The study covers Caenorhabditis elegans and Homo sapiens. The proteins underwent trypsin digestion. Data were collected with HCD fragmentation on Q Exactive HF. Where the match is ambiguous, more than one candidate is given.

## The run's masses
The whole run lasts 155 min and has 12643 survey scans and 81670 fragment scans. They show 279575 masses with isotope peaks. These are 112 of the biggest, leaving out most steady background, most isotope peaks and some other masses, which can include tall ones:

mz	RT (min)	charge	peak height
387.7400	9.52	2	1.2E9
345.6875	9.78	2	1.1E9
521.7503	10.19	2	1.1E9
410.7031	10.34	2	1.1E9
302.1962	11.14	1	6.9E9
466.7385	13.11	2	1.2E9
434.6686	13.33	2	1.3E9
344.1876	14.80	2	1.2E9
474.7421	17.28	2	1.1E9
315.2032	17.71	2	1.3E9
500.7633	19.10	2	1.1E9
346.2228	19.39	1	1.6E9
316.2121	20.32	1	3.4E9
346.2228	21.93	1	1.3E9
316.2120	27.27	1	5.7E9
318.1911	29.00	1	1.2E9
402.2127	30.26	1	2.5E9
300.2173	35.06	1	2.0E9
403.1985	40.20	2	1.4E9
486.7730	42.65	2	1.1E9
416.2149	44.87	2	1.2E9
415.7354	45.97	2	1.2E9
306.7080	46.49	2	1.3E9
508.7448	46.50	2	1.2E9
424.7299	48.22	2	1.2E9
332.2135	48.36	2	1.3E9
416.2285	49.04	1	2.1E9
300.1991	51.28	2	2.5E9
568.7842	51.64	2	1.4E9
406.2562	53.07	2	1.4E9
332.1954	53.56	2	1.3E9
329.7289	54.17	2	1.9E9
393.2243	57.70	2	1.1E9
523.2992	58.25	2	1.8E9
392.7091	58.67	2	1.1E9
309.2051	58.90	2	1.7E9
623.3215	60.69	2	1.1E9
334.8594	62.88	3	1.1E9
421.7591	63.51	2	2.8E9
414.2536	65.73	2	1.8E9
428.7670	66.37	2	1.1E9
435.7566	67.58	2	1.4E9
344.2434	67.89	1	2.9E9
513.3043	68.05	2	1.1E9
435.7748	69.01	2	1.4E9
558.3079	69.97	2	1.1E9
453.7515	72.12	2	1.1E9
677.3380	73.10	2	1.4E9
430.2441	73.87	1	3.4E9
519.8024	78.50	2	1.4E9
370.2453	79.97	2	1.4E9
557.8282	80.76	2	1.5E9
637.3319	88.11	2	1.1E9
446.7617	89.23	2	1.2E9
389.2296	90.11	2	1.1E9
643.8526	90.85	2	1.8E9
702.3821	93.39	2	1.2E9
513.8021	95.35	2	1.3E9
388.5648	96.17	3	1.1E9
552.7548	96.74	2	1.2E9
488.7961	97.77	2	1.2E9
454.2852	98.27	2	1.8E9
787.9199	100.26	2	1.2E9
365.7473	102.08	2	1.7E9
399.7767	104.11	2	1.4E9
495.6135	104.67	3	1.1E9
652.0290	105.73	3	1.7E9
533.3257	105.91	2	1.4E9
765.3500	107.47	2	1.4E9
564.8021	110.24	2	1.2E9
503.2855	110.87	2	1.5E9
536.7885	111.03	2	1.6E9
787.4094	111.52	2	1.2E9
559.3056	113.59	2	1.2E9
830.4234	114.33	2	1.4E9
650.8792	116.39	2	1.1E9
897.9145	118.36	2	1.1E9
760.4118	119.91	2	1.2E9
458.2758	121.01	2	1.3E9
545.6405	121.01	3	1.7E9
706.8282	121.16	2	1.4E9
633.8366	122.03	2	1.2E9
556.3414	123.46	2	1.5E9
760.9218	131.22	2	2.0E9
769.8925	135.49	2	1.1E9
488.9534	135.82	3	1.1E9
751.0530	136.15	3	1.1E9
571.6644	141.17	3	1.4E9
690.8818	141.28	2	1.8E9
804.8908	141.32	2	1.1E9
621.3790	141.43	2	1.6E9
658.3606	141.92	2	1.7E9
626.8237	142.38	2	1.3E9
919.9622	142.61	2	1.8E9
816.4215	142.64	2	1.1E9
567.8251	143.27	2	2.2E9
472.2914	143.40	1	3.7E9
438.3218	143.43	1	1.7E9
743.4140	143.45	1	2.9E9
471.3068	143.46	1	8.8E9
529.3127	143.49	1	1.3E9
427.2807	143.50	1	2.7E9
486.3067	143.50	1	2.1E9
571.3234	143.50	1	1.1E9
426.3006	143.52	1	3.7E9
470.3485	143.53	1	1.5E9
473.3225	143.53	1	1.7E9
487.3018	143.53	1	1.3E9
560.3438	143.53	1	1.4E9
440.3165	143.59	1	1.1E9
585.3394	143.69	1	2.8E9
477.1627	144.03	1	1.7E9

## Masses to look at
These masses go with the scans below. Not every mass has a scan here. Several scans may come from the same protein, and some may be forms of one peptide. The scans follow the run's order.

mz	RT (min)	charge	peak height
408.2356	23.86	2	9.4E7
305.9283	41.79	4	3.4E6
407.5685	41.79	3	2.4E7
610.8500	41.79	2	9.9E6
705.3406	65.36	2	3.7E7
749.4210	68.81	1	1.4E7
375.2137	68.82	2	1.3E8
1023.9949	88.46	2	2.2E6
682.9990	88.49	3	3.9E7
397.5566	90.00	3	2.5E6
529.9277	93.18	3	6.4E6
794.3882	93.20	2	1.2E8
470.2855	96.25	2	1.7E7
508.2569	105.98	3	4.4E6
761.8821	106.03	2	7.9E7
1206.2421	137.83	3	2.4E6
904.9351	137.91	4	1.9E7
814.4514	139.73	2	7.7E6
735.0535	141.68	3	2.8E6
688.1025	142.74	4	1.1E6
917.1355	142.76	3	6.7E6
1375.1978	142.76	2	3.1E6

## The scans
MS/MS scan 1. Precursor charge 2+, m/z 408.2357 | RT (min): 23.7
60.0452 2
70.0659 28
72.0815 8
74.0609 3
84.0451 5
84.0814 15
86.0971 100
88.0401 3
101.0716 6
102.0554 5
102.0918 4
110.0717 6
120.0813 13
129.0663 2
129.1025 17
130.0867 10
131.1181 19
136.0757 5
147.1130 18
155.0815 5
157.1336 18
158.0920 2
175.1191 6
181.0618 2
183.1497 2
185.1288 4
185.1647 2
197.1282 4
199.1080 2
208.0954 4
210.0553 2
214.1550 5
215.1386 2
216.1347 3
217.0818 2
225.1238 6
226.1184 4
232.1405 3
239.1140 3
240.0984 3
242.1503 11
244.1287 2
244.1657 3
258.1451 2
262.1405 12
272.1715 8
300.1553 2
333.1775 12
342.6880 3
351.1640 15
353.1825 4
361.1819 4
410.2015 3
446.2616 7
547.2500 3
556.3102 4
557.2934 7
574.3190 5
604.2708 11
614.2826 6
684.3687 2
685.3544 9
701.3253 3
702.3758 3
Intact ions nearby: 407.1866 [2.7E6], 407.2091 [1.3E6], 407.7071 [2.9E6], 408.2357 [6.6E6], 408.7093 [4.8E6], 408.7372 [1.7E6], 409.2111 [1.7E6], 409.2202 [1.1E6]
ID: LQQLADK
Confidence in the match: 75%
Lower-ranked matches: IQQLADK [20%]
Fragment annotation (first sequence):
| m/z | ion |
|---|---|
| 147.11 | y1 |
| 262.14 | y2 |
| 333.18 | y3 |
| 446.26 | y4 |
| 574.32 | y5 |
| 702.38 | y6 |
| 242.15 | b2 |
| 129.10 | y1-H2O |
| 130.09 | y1-NH3 |
| 244.13 | y2-H2O |
| 556.31 | y5-H2O |
| 557.29 | y5-NH3 |
| 684.37 | y6-H2O |
| 685.35 | y6-NH3 |
| 342.69 | y6-H2O++ |
| 225.12 | b2-NH3 |
| 353.18 | b3-NH3 |
| 214.16 | a2 |
| 157.13 | int. LA-CO |
| 185.13 | int. LA |
| 300.16 | int. LAD |
| 84.05 | imm(Q-NH3) |
| 84.08 | imm(K-NH3) |
| 86.10 | imm(L/I) |
| 88.04 | imm(D) |
| 101.07 | imm(Q) |

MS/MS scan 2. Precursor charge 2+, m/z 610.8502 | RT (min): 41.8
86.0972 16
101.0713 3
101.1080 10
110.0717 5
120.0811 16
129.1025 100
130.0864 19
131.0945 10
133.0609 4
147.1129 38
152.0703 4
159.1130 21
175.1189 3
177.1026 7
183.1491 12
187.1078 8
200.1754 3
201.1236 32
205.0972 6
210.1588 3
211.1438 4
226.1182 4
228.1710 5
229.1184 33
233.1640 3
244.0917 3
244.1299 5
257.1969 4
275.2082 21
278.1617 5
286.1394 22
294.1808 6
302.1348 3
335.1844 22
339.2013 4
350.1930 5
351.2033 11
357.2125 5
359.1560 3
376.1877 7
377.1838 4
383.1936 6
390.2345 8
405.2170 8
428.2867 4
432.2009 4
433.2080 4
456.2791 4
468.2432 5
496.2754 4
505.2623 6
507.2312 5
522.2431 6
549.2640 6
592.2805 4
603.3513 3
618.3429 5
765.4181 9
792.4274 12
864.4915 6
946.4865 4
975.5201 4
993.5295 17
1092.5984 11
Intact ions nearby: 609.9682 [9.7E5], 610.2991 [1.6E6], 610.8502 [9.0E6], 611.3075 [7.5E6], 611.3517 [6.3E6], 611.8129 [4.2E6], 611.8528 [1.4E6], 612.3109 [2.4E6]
ID: KVEVFIDDKK
Confidence in the match: 99%
Lower-ranked matches: n/a
Fragment annotation:
| m/z | ion |
|---|---|
| 147.11 | y1 |
| 275.21 | y2 |
| 390.23 | y3 |
| 505.26 | y4 |
| 618.34 | y5 |
| 765.42 | y6 |
| 864.49 | y7 |
| 993.53 | y8 |
| 1092.60 | y9 |
| 228.17 | b2 |
| 357.21 | b3 |
| 456.28 | b4 |
| 603.35 | b5 |
| 946.49 | b8 |
| 129.10 | y1-H2O |
| 130.09 | y1-NH3 |
| 257.20 | y2-H2O |
| 975.52 | y8-H2O |
| 210.16 | b2-H2O |
| 211.14 | b2-NH3 |
| 339.20 | b3-H2O |
| 101.11 | a1 |
| 200.18 | a2 |
| 428.29 | a4 |
| 359.16 | int. DDK |
| 376.19 | int. EVF |
| 86.10 | imm(L/I) |
| 120.08 | imm(F) |

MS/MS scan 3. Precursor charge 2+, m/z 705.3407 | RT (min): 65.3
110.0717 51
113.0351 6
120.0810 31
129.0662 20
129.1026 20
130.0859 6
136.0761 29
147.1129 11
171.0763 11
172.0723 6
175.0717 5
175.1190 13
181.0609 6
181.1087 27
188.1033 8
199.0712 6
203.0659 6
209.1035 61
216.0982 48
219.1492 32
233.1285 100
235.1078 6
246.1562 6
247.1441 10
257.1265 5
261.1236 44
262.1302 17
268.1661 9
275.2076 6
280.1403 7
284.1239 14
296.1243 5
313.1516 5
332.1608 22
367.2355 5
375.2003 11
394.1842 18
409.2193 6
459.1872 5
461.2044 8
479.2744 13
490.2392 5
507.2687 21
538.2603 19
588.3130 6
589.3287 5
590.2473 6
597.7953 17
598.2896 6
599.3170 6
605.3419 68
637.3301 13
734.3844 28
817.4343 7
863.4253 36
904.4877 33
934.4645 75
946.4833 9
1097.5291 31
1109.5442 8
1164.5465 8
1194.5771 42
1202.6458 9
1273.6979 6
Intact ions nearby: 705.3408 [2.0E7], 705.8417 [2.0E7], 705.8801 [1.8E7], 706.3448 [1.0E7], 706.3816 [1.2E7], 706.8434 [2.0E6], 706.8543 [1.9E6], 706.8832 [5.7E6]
ID: TNPYAEEPVYAR
Confidence in the match: 99%
Lower-ranked matches: n/a
Fragment annotation:
| m/z | ion |
|---|---|
| 175.12 | y1 |
| 246.16 | y2 |
| 409.22 | y3 |
| 605.34 | y5 |
| 734.38 | y6 |
| 863.43 | y7 |
| 934.46 | y8 |
| 1097.53 | y9 |
| 1194.58 | y10 |
| 597.80 | y10++ |
| 216.10 | b2 |
| 313.15 | b3 |
| 588.31 | y5-NH3 |
| 199.07 | b2-NH3 |
| 296.12 | b3-NH3 |
| 459.19 | b4-NH3 |
| 188.10 | a2 |
| 332.16 | int. PYA |
| 461.20 | int. PYAE |
| 590.25 | int. PYAEE |
| 136.08 | imm(Y) |

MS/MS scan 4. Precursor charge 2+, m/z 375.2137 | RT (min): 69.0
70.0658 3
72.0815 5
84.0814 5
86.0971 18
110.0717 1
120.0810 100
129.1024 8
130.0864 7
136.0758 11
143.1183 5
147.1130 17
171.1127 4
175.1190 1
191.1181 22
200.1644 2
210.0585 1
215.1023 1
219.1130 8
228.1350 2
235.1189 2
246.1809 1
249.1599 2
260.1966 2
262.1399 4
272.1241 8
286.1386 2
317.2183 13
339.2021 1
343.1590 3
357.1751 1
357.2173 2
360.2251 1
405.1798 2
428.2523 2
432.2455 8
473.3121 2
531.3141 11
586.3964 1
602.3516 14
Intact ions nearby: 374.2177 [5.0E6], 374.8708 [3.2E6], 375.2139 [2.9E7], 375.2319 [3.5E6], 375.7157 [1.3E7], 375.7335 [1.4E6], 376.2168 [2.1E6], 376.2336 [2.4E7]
ID: FAVDGLK
Confidence in the match: 99%
Lower-ranked matches: n/a
Fragment annotation:
| m/z | ion |
|---|---|
| 147.11 | y1 |
| 260.20 | y2 |
| 317.22 | y3 |
| 432.25 | y4 |
| 531.31 | y5 |
| 602.35 | y6 |
| 219.11 | b2 |
| 129.10 | y1-H2O |
| 130.09 | y1-NH3 |
| 191.12 | a2 |
| 143.12 | int. AV-CO |
| 171.11 | int. AV |
| 215.10 | int. VD |
| 272.12 | int. VDG |
| 286.14 | int. AVD |
| 343.16 | int. AVDG |
| 72.08 | imm(V) |
| 84.08 | imm(K-NH3) |
| 86.10 | imm(L/I) |
| 120.08 | imm(F) |

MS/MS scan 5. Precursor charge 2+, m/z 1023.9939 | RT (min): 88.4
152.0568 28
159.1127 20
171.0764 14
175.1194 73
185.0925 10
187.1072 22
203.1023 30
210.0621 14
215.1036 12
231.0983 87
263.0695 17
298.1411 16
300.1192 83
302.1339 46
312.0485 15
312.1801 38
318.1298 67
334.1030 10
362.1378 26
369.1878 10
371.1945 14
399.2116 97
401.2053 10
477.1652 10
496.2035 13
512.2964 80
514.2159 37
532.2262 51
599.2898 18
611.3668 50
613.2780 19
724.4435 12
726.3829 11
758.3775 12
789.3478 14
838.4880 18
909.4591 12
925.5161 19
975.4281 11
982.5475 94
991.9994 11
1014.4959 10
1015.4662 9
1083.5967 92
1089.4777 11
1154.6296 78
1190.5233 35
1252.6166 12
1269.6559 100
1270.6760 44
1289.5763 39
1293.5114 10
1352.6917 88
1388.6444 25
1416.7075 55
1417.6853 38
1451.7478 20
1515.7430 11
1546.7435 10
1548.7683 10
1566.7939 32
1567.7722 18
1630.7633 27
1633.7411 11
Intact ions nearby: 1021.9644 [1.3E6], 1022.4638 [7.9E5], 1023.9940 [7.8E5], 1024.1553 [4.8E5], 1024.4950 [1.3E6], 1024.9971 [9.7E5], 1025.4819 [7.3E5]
ID: TESVDVM(ox)DATGSNIVLSHR
Confidence in the match: 99%
Lower-ranked matches: n/a
Fragment annotation:
| m/z | ion |
|---|---|
| 175.12 | y1 |
| 312.18 | y2 |
| 399.21 | y3 |
| 512.30 | y4 |
| 611.37 | y5 |
| 724.44 | y6 |
| 838.49 | y7 |
| 925.52 | y8 |
| 982.55 | y9 |
| 1083.60 | y10 |
| 1154.63 | y11 |
| 1269.66 | y12 |
| 1416.71 | y13 |
| 1515.74 | y14 |
| 758.38 | y14++ |
| 1630.76 | y15 |
| 231.10 | b2 |
| 318.13 | b3 |
| 532.23 | b5 |
| 1252.62 | y12-NH3 |
| 1352.69 | y13-CH4SO |
| 726.38 | y14-CH4SO++ |
| 1566.79 | y15-CH4SO |
| 300.12 | b3-H2O |
| 514.22 | b5-H2O |
| 613.28 | b6-H2O |
| 203.10 | a2 |
| 992.00 | prec-CH4SO++ |
| 1015.47 | prec-NH3++ |
| 159.11 | int. SV-CO |
| 187.11 | int. SV |
| 215.10 | int. VD |
| 263.07 | int. M(ox)D |
| 302.13 | int. SVD |
| 362.14 | int. DVM(ox) |
| 401.21 | int. SVDV |
| 477.17 | int. DVM(ox)D |
Probable second peptide in the scan: VVGC(cam)SSAVVTNWGNEEQGR [z=2] - y7 789.35, y8 975.43, y9 1089.48, y10 1190.52

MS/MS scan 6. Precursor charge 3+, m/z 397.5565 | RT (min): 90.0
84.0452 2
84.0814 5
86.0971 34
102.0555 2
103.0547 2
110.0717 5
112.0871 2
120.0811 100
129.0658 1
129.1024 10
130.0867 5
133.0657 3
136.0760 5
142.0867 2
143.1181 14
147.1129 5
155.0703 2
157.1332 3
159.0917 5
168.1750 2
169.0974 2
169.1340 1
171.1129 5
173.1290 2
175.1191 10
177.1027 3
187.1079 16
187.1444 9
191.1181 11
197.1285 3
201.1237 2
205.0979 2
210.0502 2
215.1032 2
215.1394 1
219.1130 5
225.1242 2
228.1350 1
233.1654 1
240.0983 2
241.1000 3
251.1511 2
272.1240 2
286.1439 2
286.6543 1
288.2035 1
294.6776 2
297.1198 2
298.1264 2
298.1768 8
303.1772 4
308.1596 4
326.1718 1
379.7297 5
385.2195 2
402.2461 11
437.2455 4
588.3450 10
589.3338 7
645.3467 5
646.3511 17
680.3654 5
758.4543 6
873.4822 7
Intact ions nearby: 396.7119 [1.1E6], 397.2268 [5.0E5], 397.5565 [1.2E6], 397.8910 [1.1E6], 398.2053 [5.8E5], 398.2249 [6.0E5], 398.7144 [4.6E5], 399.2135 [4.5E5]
Compared with scan 4, this peptide measures about 441.23 Da heavier. The peaks in common include that scan's b2. Shifted by that mass: that scan's y1 to 588.35 (y4 here), y3 to 758.45 (y6 here), y4 to 873.48 (y7 here).
ID: FAVDGLK(cm)VQR
Confidence in the match: 75%
Lower-ranked matches: n/a
Fragment annotation:
| m/z | ion |
|---|---|
| 175.12 | y1 |
| 303.18 | y2 |
| 402.25 | y3 |
| 588.35 | y4 |
| 294.68 | y4++ |
| 758.45 | y6 |
| 379.73 | y6++ |
| 873.48 | y7 |
| 437.25 | y7++ |
| 219.11 | b2 |
| 385.22 | y3-NH3 |
| 191.12 | a2 |
| 143.12 | int. AV-CO |
| 171.11 | int. AV |
| 187.11 | int. VD-CO |
| 215.10 | int. VD |
| 228.14 | int. VQ |
| 272.12 | int. VDG |
| 84.05 | imm(Q-NH3) |
| 86.10 | imm(L/I) |
| 112.09 | imm(R-NH3) |
| 120.08 | imm(F) |

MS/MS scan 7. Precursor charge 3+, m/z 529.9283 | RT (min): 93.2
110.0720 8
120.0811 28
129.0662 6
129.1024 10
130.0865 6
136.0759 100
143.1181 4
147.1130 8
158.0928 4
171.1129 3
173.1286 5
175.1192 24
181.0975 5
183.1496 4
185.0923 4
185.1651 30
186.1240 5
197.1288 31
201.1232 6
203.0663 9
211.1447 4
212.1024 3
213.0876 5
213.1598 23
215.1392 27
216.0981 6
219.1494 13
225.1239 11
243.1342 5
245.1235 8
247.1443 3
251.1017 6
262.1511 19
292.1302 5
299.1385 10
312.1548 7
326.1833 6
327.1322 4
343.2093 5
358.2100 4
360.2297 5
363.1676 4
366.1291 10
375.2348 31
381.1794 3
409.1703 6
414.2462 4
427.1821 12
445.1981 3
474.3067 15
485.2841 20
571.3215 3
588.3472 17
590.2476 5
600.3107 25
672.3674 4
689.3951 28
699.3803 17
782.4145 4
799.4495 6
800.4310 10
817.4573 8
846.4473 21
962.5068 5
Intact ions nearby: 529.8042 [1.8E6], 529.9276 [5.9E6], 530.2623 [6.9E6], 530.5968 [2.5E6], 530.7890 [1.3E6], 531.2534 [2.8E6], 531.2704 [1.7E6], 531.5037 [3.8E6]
ID: ELSDYYQTNVISR
Confidence in the match: 99%
Lower-ranked matches: n/a
Fragment annotation:
| m/z | ion |
|---|---|
| 175.12 | y1 |
| 262.15 | y2 |
| 375.23 | y3 |
| 474.31 | y4 |
| 588.35 | y5 |
| 689.40 | y6 |
| 817.46 | y7 |
| 243.13 | b2 |
| 445.20 | b4 |
| 158.09 | y1-NH3 |
| 245.12 | y2-NH3 |
| 358.21 | y3-NH3 |
| 571.32 | y5-NH3 |
| 672.37 | y6-NH3 |
| 799.45 | y7-H2O |
| 800.43 | y7-NH3 |
| 962.51 | y8-H2O |
| 225.12 | b2-H2O |
| 312.15 | b3-H2O |
| 427.18 | b4-H2O |
| 590.25 | b5-H2O |
| 215.14 | a2 |
| 173.13 | int. LS-CO |
| 185.17 | int. VI-CO |
| 201.12 | int. LS |
| 203.07 | int. SD |
| 213.16 | int. VI |
| 216.10 | int. TN |
| 292.13 | int. YQ |
| 299.14 | int. YY-CO |
| 327.13 | int. YY |
| 366.13 | int. SDY |
| 136.08 | imm(Y) |

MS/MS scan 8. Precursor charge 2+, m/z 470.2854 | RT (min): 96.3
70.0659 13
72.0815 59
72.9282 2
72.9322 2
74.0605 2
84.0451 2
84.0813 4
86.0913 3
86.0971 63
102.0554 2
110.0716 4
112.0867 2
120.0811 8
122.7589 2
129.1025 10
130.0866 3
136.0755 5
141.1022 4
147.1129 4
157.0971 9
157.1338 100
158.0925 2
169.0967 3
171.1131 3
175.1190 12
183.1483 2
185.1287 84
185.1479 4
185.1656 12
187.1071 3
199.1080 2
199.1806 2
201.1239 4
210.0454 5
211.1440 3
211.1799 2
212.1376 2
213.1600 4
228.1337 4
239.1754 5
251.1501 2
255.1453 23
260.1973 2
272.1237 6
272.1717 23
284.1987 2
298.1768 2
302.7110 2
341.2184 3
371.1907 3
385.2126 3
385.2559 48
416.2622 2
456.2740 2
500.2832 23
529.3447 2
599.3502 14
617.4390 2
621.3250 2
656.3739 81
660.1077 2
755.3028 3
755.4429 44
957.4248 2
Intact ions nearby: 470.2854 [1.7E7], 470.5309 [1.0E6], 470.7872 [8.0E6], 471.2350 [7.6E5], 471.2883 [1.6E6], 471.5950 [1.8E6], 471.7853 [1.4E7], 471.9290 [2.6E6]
ID: ALVGVDIPR
Confidence in the match: 99%
Lower-ranked matches: n/a
Fragment annotation:
| m/z | ion |
|---|---|
| 175.12 | y1 |
| 272.17 | y2 |
| 385.26 | y3 |
| 500.28 | y4 |
| 599.35 | y5 |
| 656.37 | y6 |
| 755.44 | y7 |
| 185.13 | b2 |
| 284.20 | b3 |
| 341.22 | b4 |
| 158.09 | y1-NH3 |
| 255.15 | y2-NH3 |
| 157.13 | a2 |
| 129.10 | int. VG-CO |
| 157.10 | int. VG |
| 183.15 | int. IP-CO |
| 185.17 | int. LV-CO |
| 211.14 | int. IP |
| 213.16 | int. LV |
| 272.12 | int. GVD |
| 371.19 | int. VGVD |
| 70.07 | imm(P) |
| 72.08 | imm(V) |
| 86.10 | imm(L/I) |
| 112.09 | imm(R-NH3) |

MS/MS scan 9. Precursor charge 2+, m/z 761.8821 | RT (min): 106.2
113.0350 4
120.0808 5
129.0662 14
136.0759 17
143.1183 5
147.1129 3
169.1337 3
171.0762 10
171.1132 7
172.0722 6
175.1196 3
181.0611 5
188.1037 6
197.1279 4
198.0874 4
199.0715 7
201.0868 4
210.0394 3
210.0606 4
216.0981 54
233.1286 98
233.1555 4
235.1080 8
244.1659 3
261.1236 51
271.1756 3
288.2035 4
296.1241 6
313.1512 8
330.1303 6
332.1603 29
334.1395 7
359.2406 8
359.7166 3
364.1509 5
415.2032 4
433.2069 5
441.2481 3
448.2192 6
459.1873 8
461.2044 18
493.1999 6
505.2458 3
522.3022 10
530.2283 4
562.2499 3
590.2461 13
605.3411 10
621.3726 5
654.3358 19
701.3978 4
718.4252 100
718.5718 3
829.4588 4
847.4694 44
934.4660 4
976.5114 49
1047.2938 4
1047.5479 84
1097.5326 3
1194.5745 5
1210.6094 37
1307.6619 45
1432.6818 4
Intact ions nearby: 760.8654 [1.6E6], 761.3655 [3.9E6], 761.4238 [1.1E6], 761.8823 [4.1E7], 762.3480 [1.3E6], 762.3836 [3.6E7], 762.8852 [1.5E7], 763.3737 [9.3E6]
Against scan 3, the neutral mass is about 113.08 Da heavier. Recurring here: scan 3's b2 and b3. Moved by the same mass: scan 3's y1 to 288.20 (y2 here), y2 to 359.24 (y3 here), y3 to 522.30 (y4 here), y5 to 718.43 (y6 here), y6 to 847.47 (y7 here).
ID: TNPYAEEPVYARL
Confidence in the match: 99%
Lower-ranked matches: n/a
Fragment annotation:
| m/z | ion |
|---|---|
| 288.20 | y2 |
| 359.24 | y3 |
| 522.30 | y4 |
| 621.37 | y5 |
| 718.43 | y6 |
| 359.72 | y6++ |
| 847.47 | y7 |
| 976.51 | y8 |
| 1047.55 | y9 |
| 1210.61 | y10 |
| 1307.66 | y11 |
| 654.34 | y11++ |
| 216.10 | b2 |
| 313.15 | b3 |
| 271.18 | y2-NH3 |
| 701.40 | y6-NH3 |
| 829.46 | y7-H2O |
| 198.09 | b2-H2O |
| 199.07 | b2-NH3 |
| 296.12 | b3-NH3 |
| 459.19 | b4-NH3 |
| 530.23 | b5-NH3 |
| 188.10 | a2 |
| 169.13 | int. PV-CO |
| 197.13 | int. PV |
| 201.09 | int. AE |
| 233.13 | int. PY-CO |
| 235.11 | int. YA |
| 261.12 | int. PY |
| 330.13 | int. AEE |
| 332.16 | int. PYA |
| 364.15 | int. YAE |
| 461.20 | int. PYAE |
| 590.25 | int. PYAEE |
| 136.08 | imm(Y) |

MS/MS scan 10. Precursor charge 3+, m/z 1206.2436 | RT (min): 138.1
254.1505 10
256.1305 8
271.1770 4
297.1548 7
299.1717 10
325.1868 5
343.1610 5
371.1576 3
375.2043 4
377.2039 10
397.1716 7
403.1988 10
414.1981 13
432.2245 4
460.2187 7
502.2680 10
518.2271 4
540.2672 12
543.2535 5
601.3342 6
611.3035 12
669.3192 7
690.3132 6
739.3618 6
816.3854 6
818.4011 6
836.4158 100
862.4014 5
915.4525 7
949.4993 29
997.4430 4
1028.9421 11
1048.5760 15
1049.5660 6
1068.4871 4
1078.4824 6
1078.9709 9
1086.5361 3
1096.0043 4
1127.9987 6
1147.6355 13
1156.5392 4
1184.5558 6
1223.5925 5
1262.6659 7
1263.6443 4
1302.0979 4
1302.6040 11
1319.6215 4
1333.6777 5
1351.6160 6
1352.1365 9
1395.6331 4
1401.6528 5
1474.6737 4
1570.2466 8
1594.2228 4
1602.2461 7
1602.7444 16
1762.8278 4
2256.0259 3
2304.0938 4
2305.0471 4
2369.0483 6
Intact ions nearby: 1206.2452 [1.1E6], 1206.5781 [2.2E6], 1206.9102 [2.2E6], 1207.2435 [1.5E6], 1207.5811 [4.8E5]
ID: ANLDPSAFVVYQGHHGDAGAEM(ox)ADVVLPGAAYTEK
Confidence in the match: 99%
Lower-ranked matches: n/a
Fragment annotation:
| m/z | ion |
|---|---|
| 377.20 | y3 |
| 540.27 | y4 |
| 611.30 | y5 |
| 739.36 | y7 |
| 836.42 | y8 |
| 949.50 | y9 |
| 1048.58 | y10 |
| 1147.64 | y11 |
| 1262.67 | y12 |
| 1156.54 | y23++ |
| 1302.10 | y25++ |
| 1351.62 | y26++ |
| 1602.25 | y31++ |
| 299.17 | b3 |
| 414.20 | b4 |
| 669.32 | b7 |
| 816.39 | b8 |
| 915.45 | b9 |
| 297.15 | y5-H2O++ |
| 818.40 | y8-H2O |
| 1319.62 | y26-CH4SO++ |
| 397.17 | b4-NH3 |
| 271.18 | a3 |
| 256.13 | int. PSA |
| 343.16 | int. NLD |
| 371.16 | int. DPSA |
| 403.20 | int. PSAF |
| 460.22 | int. PGAAY |
| 502.27 | int. PSAFV |
| 601.33 | int. PSAFVV |
| 1302.60 | y25++ isotope |
| 1602.74 | y31++ isotope |

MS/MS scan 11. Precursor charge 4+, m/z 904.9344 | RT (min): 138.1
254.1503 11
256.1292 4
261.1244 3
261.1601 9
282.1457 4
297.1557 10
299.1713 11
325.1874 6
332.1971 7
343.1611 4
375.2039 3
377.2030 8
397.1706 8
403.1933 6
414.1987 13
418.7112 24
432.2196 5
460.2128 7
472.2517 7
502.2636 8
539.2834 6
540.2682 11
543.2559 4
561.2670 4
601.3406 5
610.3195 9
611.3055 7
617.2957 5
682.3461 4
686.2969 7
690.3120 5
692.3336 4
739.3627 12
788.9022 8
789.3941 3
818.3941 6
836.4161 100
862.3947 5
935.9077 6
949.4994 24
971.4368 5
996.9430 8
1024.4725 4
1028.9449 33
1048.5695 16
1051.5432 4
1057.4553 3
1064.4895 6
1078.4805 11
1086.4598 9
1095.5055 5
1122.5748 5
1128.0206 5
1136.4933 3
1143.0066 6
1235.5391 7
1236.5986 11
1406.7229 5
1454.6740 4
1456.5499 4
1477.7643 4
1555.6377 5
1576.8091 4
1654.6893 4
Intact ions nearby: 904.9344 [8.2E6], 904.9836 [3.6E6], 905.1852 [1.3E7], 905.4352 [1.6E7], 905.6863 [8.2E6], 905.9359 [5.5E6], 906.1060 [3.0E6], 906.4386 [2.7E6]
Same neutral mass as scan 10, at another charge and at about the same time. The peaks in common include scan 10's b4, y3, y4, y5, y7, y8, y9 and y10.
ID: ANLDPSAFVVYQGHHGDAGAEM(ox)ADVVLPGAAYTEK
Confidence in the match: 90%
Lower-ranked matches: n/a
Fragment annotation:
| m/z | ion |
|---|---|
| 377.20 | y3 |
| 540.27 | y4 |
| 611.31 | y5 |
| 682.35 | y6 |
| 739.36 | y7 |
| 836.42 | y8 |
| 418.71 | y8++ |
| 949.50 | y9 |
| 1048.57 | y10 |
| 1128.02 | y22++ |
| 299.17 | b3 |
| 414.20 | b4 |
| 1235.54 | b24++ |
| 282.15 | b3-NH3 |
| 397.17 | b4-NH3 |
| 256.13 | int. PSA |
| 297.16 | int. PGAA |
| 343.16 | int. NLD |
| 502.26 | int. PSAFV |
| 561.27 | int. PGAAYT |

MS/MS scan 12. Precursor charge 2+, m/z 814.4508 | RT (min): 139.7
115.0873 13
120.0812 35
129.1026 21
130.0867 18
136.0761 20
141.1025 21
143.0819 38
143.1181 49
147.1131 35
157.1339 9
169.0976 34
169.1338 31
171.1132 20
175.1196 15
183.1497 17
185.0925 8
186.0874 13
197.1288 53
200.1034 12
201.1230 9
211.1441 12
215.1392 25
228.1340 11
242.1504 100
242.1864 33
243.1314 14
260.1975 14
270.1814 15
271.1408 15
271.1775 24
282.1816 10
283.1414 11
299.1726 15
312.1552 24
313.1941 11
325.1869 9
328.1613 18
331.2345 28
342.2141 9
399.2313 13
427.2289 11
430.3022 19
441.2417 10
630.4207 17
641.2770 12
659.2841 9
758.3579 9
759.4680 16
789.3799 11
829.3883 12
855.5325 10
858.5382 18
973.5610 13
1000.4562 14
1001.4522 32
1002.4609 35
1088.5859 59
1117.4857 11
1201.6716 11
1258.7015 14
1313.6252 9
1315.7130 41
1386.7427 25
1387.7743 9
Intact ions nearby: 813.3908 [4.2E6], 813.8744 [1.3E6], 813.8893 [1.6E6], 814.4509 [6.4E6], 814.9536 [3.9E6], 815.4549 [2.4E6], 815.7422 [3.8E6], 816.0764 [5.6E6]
ID: AAVAGGLN(deam)DVESLVALK
Confidence in the match: 99%
Lower-ranked matches: n/a
Fragment annotation:
| m/z | ion |
|---|---|
| 147.11 | y1 |
| 260.20 | y2 |
| 331.23 | y3 |
| 430.30 | y4 |
| 630.42 | y6 |
| 759.47 | y7 |
| 858.54 | y8 |
| 973.56 | y9 |
| 1088.59 | y10 |
| 1201.67 | y11 |
| 1258.70 | y12 |
| 1315.71 | y13 |
| 1386.74 | y14 |
| 143.08 | b2 |
| 242.15 | b3 |
| 427.23 | b6 |
| 129.10 | y1-H2O |
| 130.09 | y1-NH3 |
| 242.19 | y2-H2O |
| 115.09 | a2 |
| 186.09 | int. AGG |
| 228.13 | int. VAG |
| 299.17 | int. AVAG |

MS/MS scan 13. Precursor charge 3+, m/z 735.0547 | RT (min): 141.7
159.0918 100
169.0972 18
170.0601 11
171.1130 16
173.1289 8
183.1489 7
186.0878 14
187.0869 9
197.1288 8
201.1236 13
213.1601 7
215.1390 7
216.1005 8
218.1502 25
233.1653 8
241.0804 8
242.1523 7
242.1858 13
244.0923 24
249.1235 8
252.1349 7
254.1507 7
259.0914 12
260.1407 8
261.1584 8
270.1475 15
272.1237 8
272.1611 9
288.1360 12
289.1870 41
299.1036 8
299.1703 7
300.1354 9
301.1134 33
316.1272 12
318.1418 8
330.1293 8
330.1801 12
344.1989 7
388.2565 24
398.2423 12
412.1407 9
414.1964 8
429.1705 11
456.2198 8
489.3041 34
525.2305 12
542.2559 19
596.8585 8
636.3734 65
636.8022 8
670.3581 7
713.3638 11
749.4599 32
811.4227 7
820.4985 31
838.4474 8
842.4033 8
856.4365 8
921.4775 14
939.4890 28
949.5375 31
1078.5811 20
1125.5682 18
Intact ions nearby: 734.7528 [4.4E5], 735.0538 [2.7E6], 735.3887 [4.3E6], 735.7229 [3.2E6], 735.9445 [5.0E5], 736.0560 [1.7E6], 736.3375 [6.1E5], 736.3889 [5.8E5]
ID: GADGQLKPATWEEALFTVAAK
Confidence in the match: 99%
Lower-ranked matches: n/a
Fragment annotation:
| m/z | ion |
|---|---|
| 218.15 | y2 |
| 289.19 | y3 |
| 388.26 | y4 |
| 489.30 | y5 |
| 636.37 | y6 |
| 749.46 | y7 |
| 820.50 | y8 |
| 949.54 | y9 |
| 1078.58 | y10 |
| 244.09 | b3 |
| 301.11 | b4 |
| 429.17 | b5 |
| 542.26 | b6 |
| 670.36 | b7 |
| 838.45 | b9 |
| 939.49 | b10 |
| 1125.57 | b11 |
| 201.12 | y2-NH3 |
| 272.16 | y3-NH3 |
| 412.14 | b5-NH3 |
| 525.23 | b6-NH3 |
| 921.48 | b10-H2O |
| 216.10 | a3 |
| 169.10 | int. PA |
| 171.11 | int. VA |
| 186.09 | int. GQ |
| 233.17 | int. LF-CO |
| 241.08 | int. EE-H2O |
| 242.15 | int. QL |
| 242.19 | int. LK |
| 249.12 | int. FT |
| 252.13 | int. PAT-H2O |
| 259.09 | int. EE |
| 260.14 | int. TW-CO |
| 261.16 | int. LF |
| 270.15 | int. PAT |
| 288.14 | int. TW |
| 299.17 | int. GQL |
| 316.13 | int. WE |
| 330.13 | int. EEA |
| 398.24 | int. KPAT |
| 414.20 | int. DGQL |
| 159.09 | imm(W) |

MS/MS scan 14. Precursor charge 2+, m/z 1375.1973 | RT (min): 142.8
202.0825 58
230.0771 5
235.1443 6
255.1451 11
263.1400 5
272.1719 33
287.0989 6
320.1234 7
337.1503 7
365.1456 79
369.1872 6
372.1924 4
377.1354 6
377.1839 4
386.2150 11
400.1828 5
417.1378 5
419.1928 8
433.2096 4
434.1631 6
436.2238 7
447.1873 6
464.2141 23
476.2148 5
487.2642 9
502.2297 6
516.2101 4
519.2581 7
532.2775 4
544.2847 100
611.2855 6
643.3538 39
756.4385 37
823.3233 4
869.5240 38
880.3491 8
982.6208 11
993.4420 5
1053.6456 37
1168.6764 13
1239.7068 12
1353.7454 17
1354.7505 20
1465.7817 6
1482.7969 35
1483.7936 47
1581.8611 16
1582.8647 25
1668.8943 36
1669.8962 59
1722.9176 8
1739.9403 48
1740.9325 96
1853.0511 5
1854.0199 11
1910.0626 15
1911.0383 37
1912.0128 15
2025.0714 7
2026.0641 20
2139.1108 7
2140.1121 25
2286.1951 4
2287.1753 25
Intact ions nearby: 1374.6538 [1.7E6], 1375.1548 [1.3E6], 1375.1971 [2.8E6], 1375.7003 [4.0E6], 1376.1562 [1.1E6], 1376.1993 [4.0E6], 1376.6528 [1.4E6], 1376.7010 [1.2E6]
ID: SNYVFNDGIASVENADAILLVGTNPR
Confidence in the match: 99%
Lower-ranked matches: n/a
Fragment annotation:
| m/z | ion |
|---|---|
| 272.17 | y2 |
| 386.22 | y3 |
| 487.26 | y4 |
| 544.28 | y5 |
| 643.35 | y6 |
| 756.44 | y7 |
| 869.52 | y8 |
| 982.62 | y9 |
| 1053.65 | y10 |
| 1168.68 | y11 |
| 1239.71 | y12 |
| 1353.75 | y13 |
| 1482.80 | y14 |
| 1581.86 | y15 |
| 1668.89 | y16 |
| 1739.94 | y17 |
| 1910.06 | y19 |
| 2025.07 | y20 |
| 2139.11 | y21 |
| 2286.20 | y22 |
| 202.08 | b2 |
| 365.15 | b3 |
| 464.21 | b4 |
| 611.29 | b5 |
| 255.15 | y2-NH3 |
| 369.19 | y3-NH3 |
| 1465.78 | y14-NH3 |
| 1722.92 | y17-NH3 |
| 447.19 | b4-NH3 |
| 823.32 | b7-NH3 |
| 880.35 | b8-NH3 |
| 993.44 | b9-NH3 |
| 337.15 | a3 |
| 436.22 | a4 |
| 230.08 | int. ND |
| 235.14 | int. YV-CO |
| 263.14 | int. YV |
| 287.10 | int. NDG |
| 377.18 | int. NYV |
| 400.18 | int. NDGI |
| 476.21 | int. VFND |
| 1354.75 | y13 isotope |
| 1483.79 | y14 isotope |
| 1582.86 | y15 isotope |
| 1669.90 | y16 isotope |
| 1740.93 | y17 isotope |

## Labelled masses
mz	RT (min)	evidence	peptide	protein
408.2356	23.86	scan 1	LQQLADK (I or L uncertain)	nuo-5
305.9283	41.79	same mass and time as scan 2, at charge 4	KVEVFIDDKK	nuo-5
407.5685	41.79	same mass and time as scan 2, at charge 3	KVEVFIDDKK	nuo-5
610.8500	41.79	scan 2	KVEVFIDDKK	nuo-5
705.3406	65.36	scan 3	TNPYAEEPVYAR	nuo-5
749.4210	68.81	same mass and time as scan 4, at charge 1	FAVDGLK	nuo-5
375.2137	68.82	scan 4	FAVDGLK	nuo-5
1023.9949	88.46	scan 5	TESVDVM(ox)DATGSNIVLSHR	nuo-5
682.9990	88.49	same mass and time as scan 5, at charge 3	TESVDVM(ox)DATGSNIVLSHR	nuo-5
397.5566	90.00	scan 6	FAVDGLK(cm)VQR (uncertain)	nuo-5, if the peptide is right
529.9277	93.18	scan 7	ELSDYYQTNVISR	nuo-5
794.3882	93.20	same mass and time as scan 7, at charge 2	ELSDYYQTNVISR	nuo-5
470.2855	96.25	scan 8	ALVGVDIPR	nuo-5
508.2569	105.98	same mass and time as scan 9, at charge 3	TNPYAEEPVYARL	nuo-5
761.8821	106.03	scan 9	TNPYAEEPVYARL	nuo-5
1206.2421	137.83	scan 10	ANLDPSAFVVYQGHHGDAGAEM(ox)ADVVLPGAAYTEK	nuo-5
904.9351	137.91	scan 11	ANLDPSAFVVYQGHHGDAGAEM(ox)ADVVLPGAAYTEK	nuo-5
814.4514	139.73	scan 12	AAVAGGLN(deam)DVESLVALK	nuo-5
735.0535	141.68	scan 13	GADGQLKPATWEEALFTVAAK	nuo-5
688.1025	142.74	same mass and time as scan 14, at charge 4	SNYVFNDGIASVENADAILLVGTNPR	nuo-5
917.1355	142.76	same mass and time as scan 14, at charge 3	SNYVFNDGIASVENADAILLVGTNPR	nuo-5
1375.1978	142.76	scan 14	SNYVFNDGIASVENADAILLVGTNPR	nuo-5

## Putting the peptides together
- Scans 1, 2, 3, 4, 5, 7, 8, 9, 10, 11, 12, 13 and 14: 12 peptides of NADH-ubiquinone oxidoreductase 75 kDa subunit, mitochondrial (nuo-5, Q9N4Y8). These scans cover residues 31-40, 54-62, 251-269, 295-301, 312-332, 342-358, 387-412, 497-503, 558-592, 688-700 and 717-729 of its 729 residues. Scan 6 may belong here too.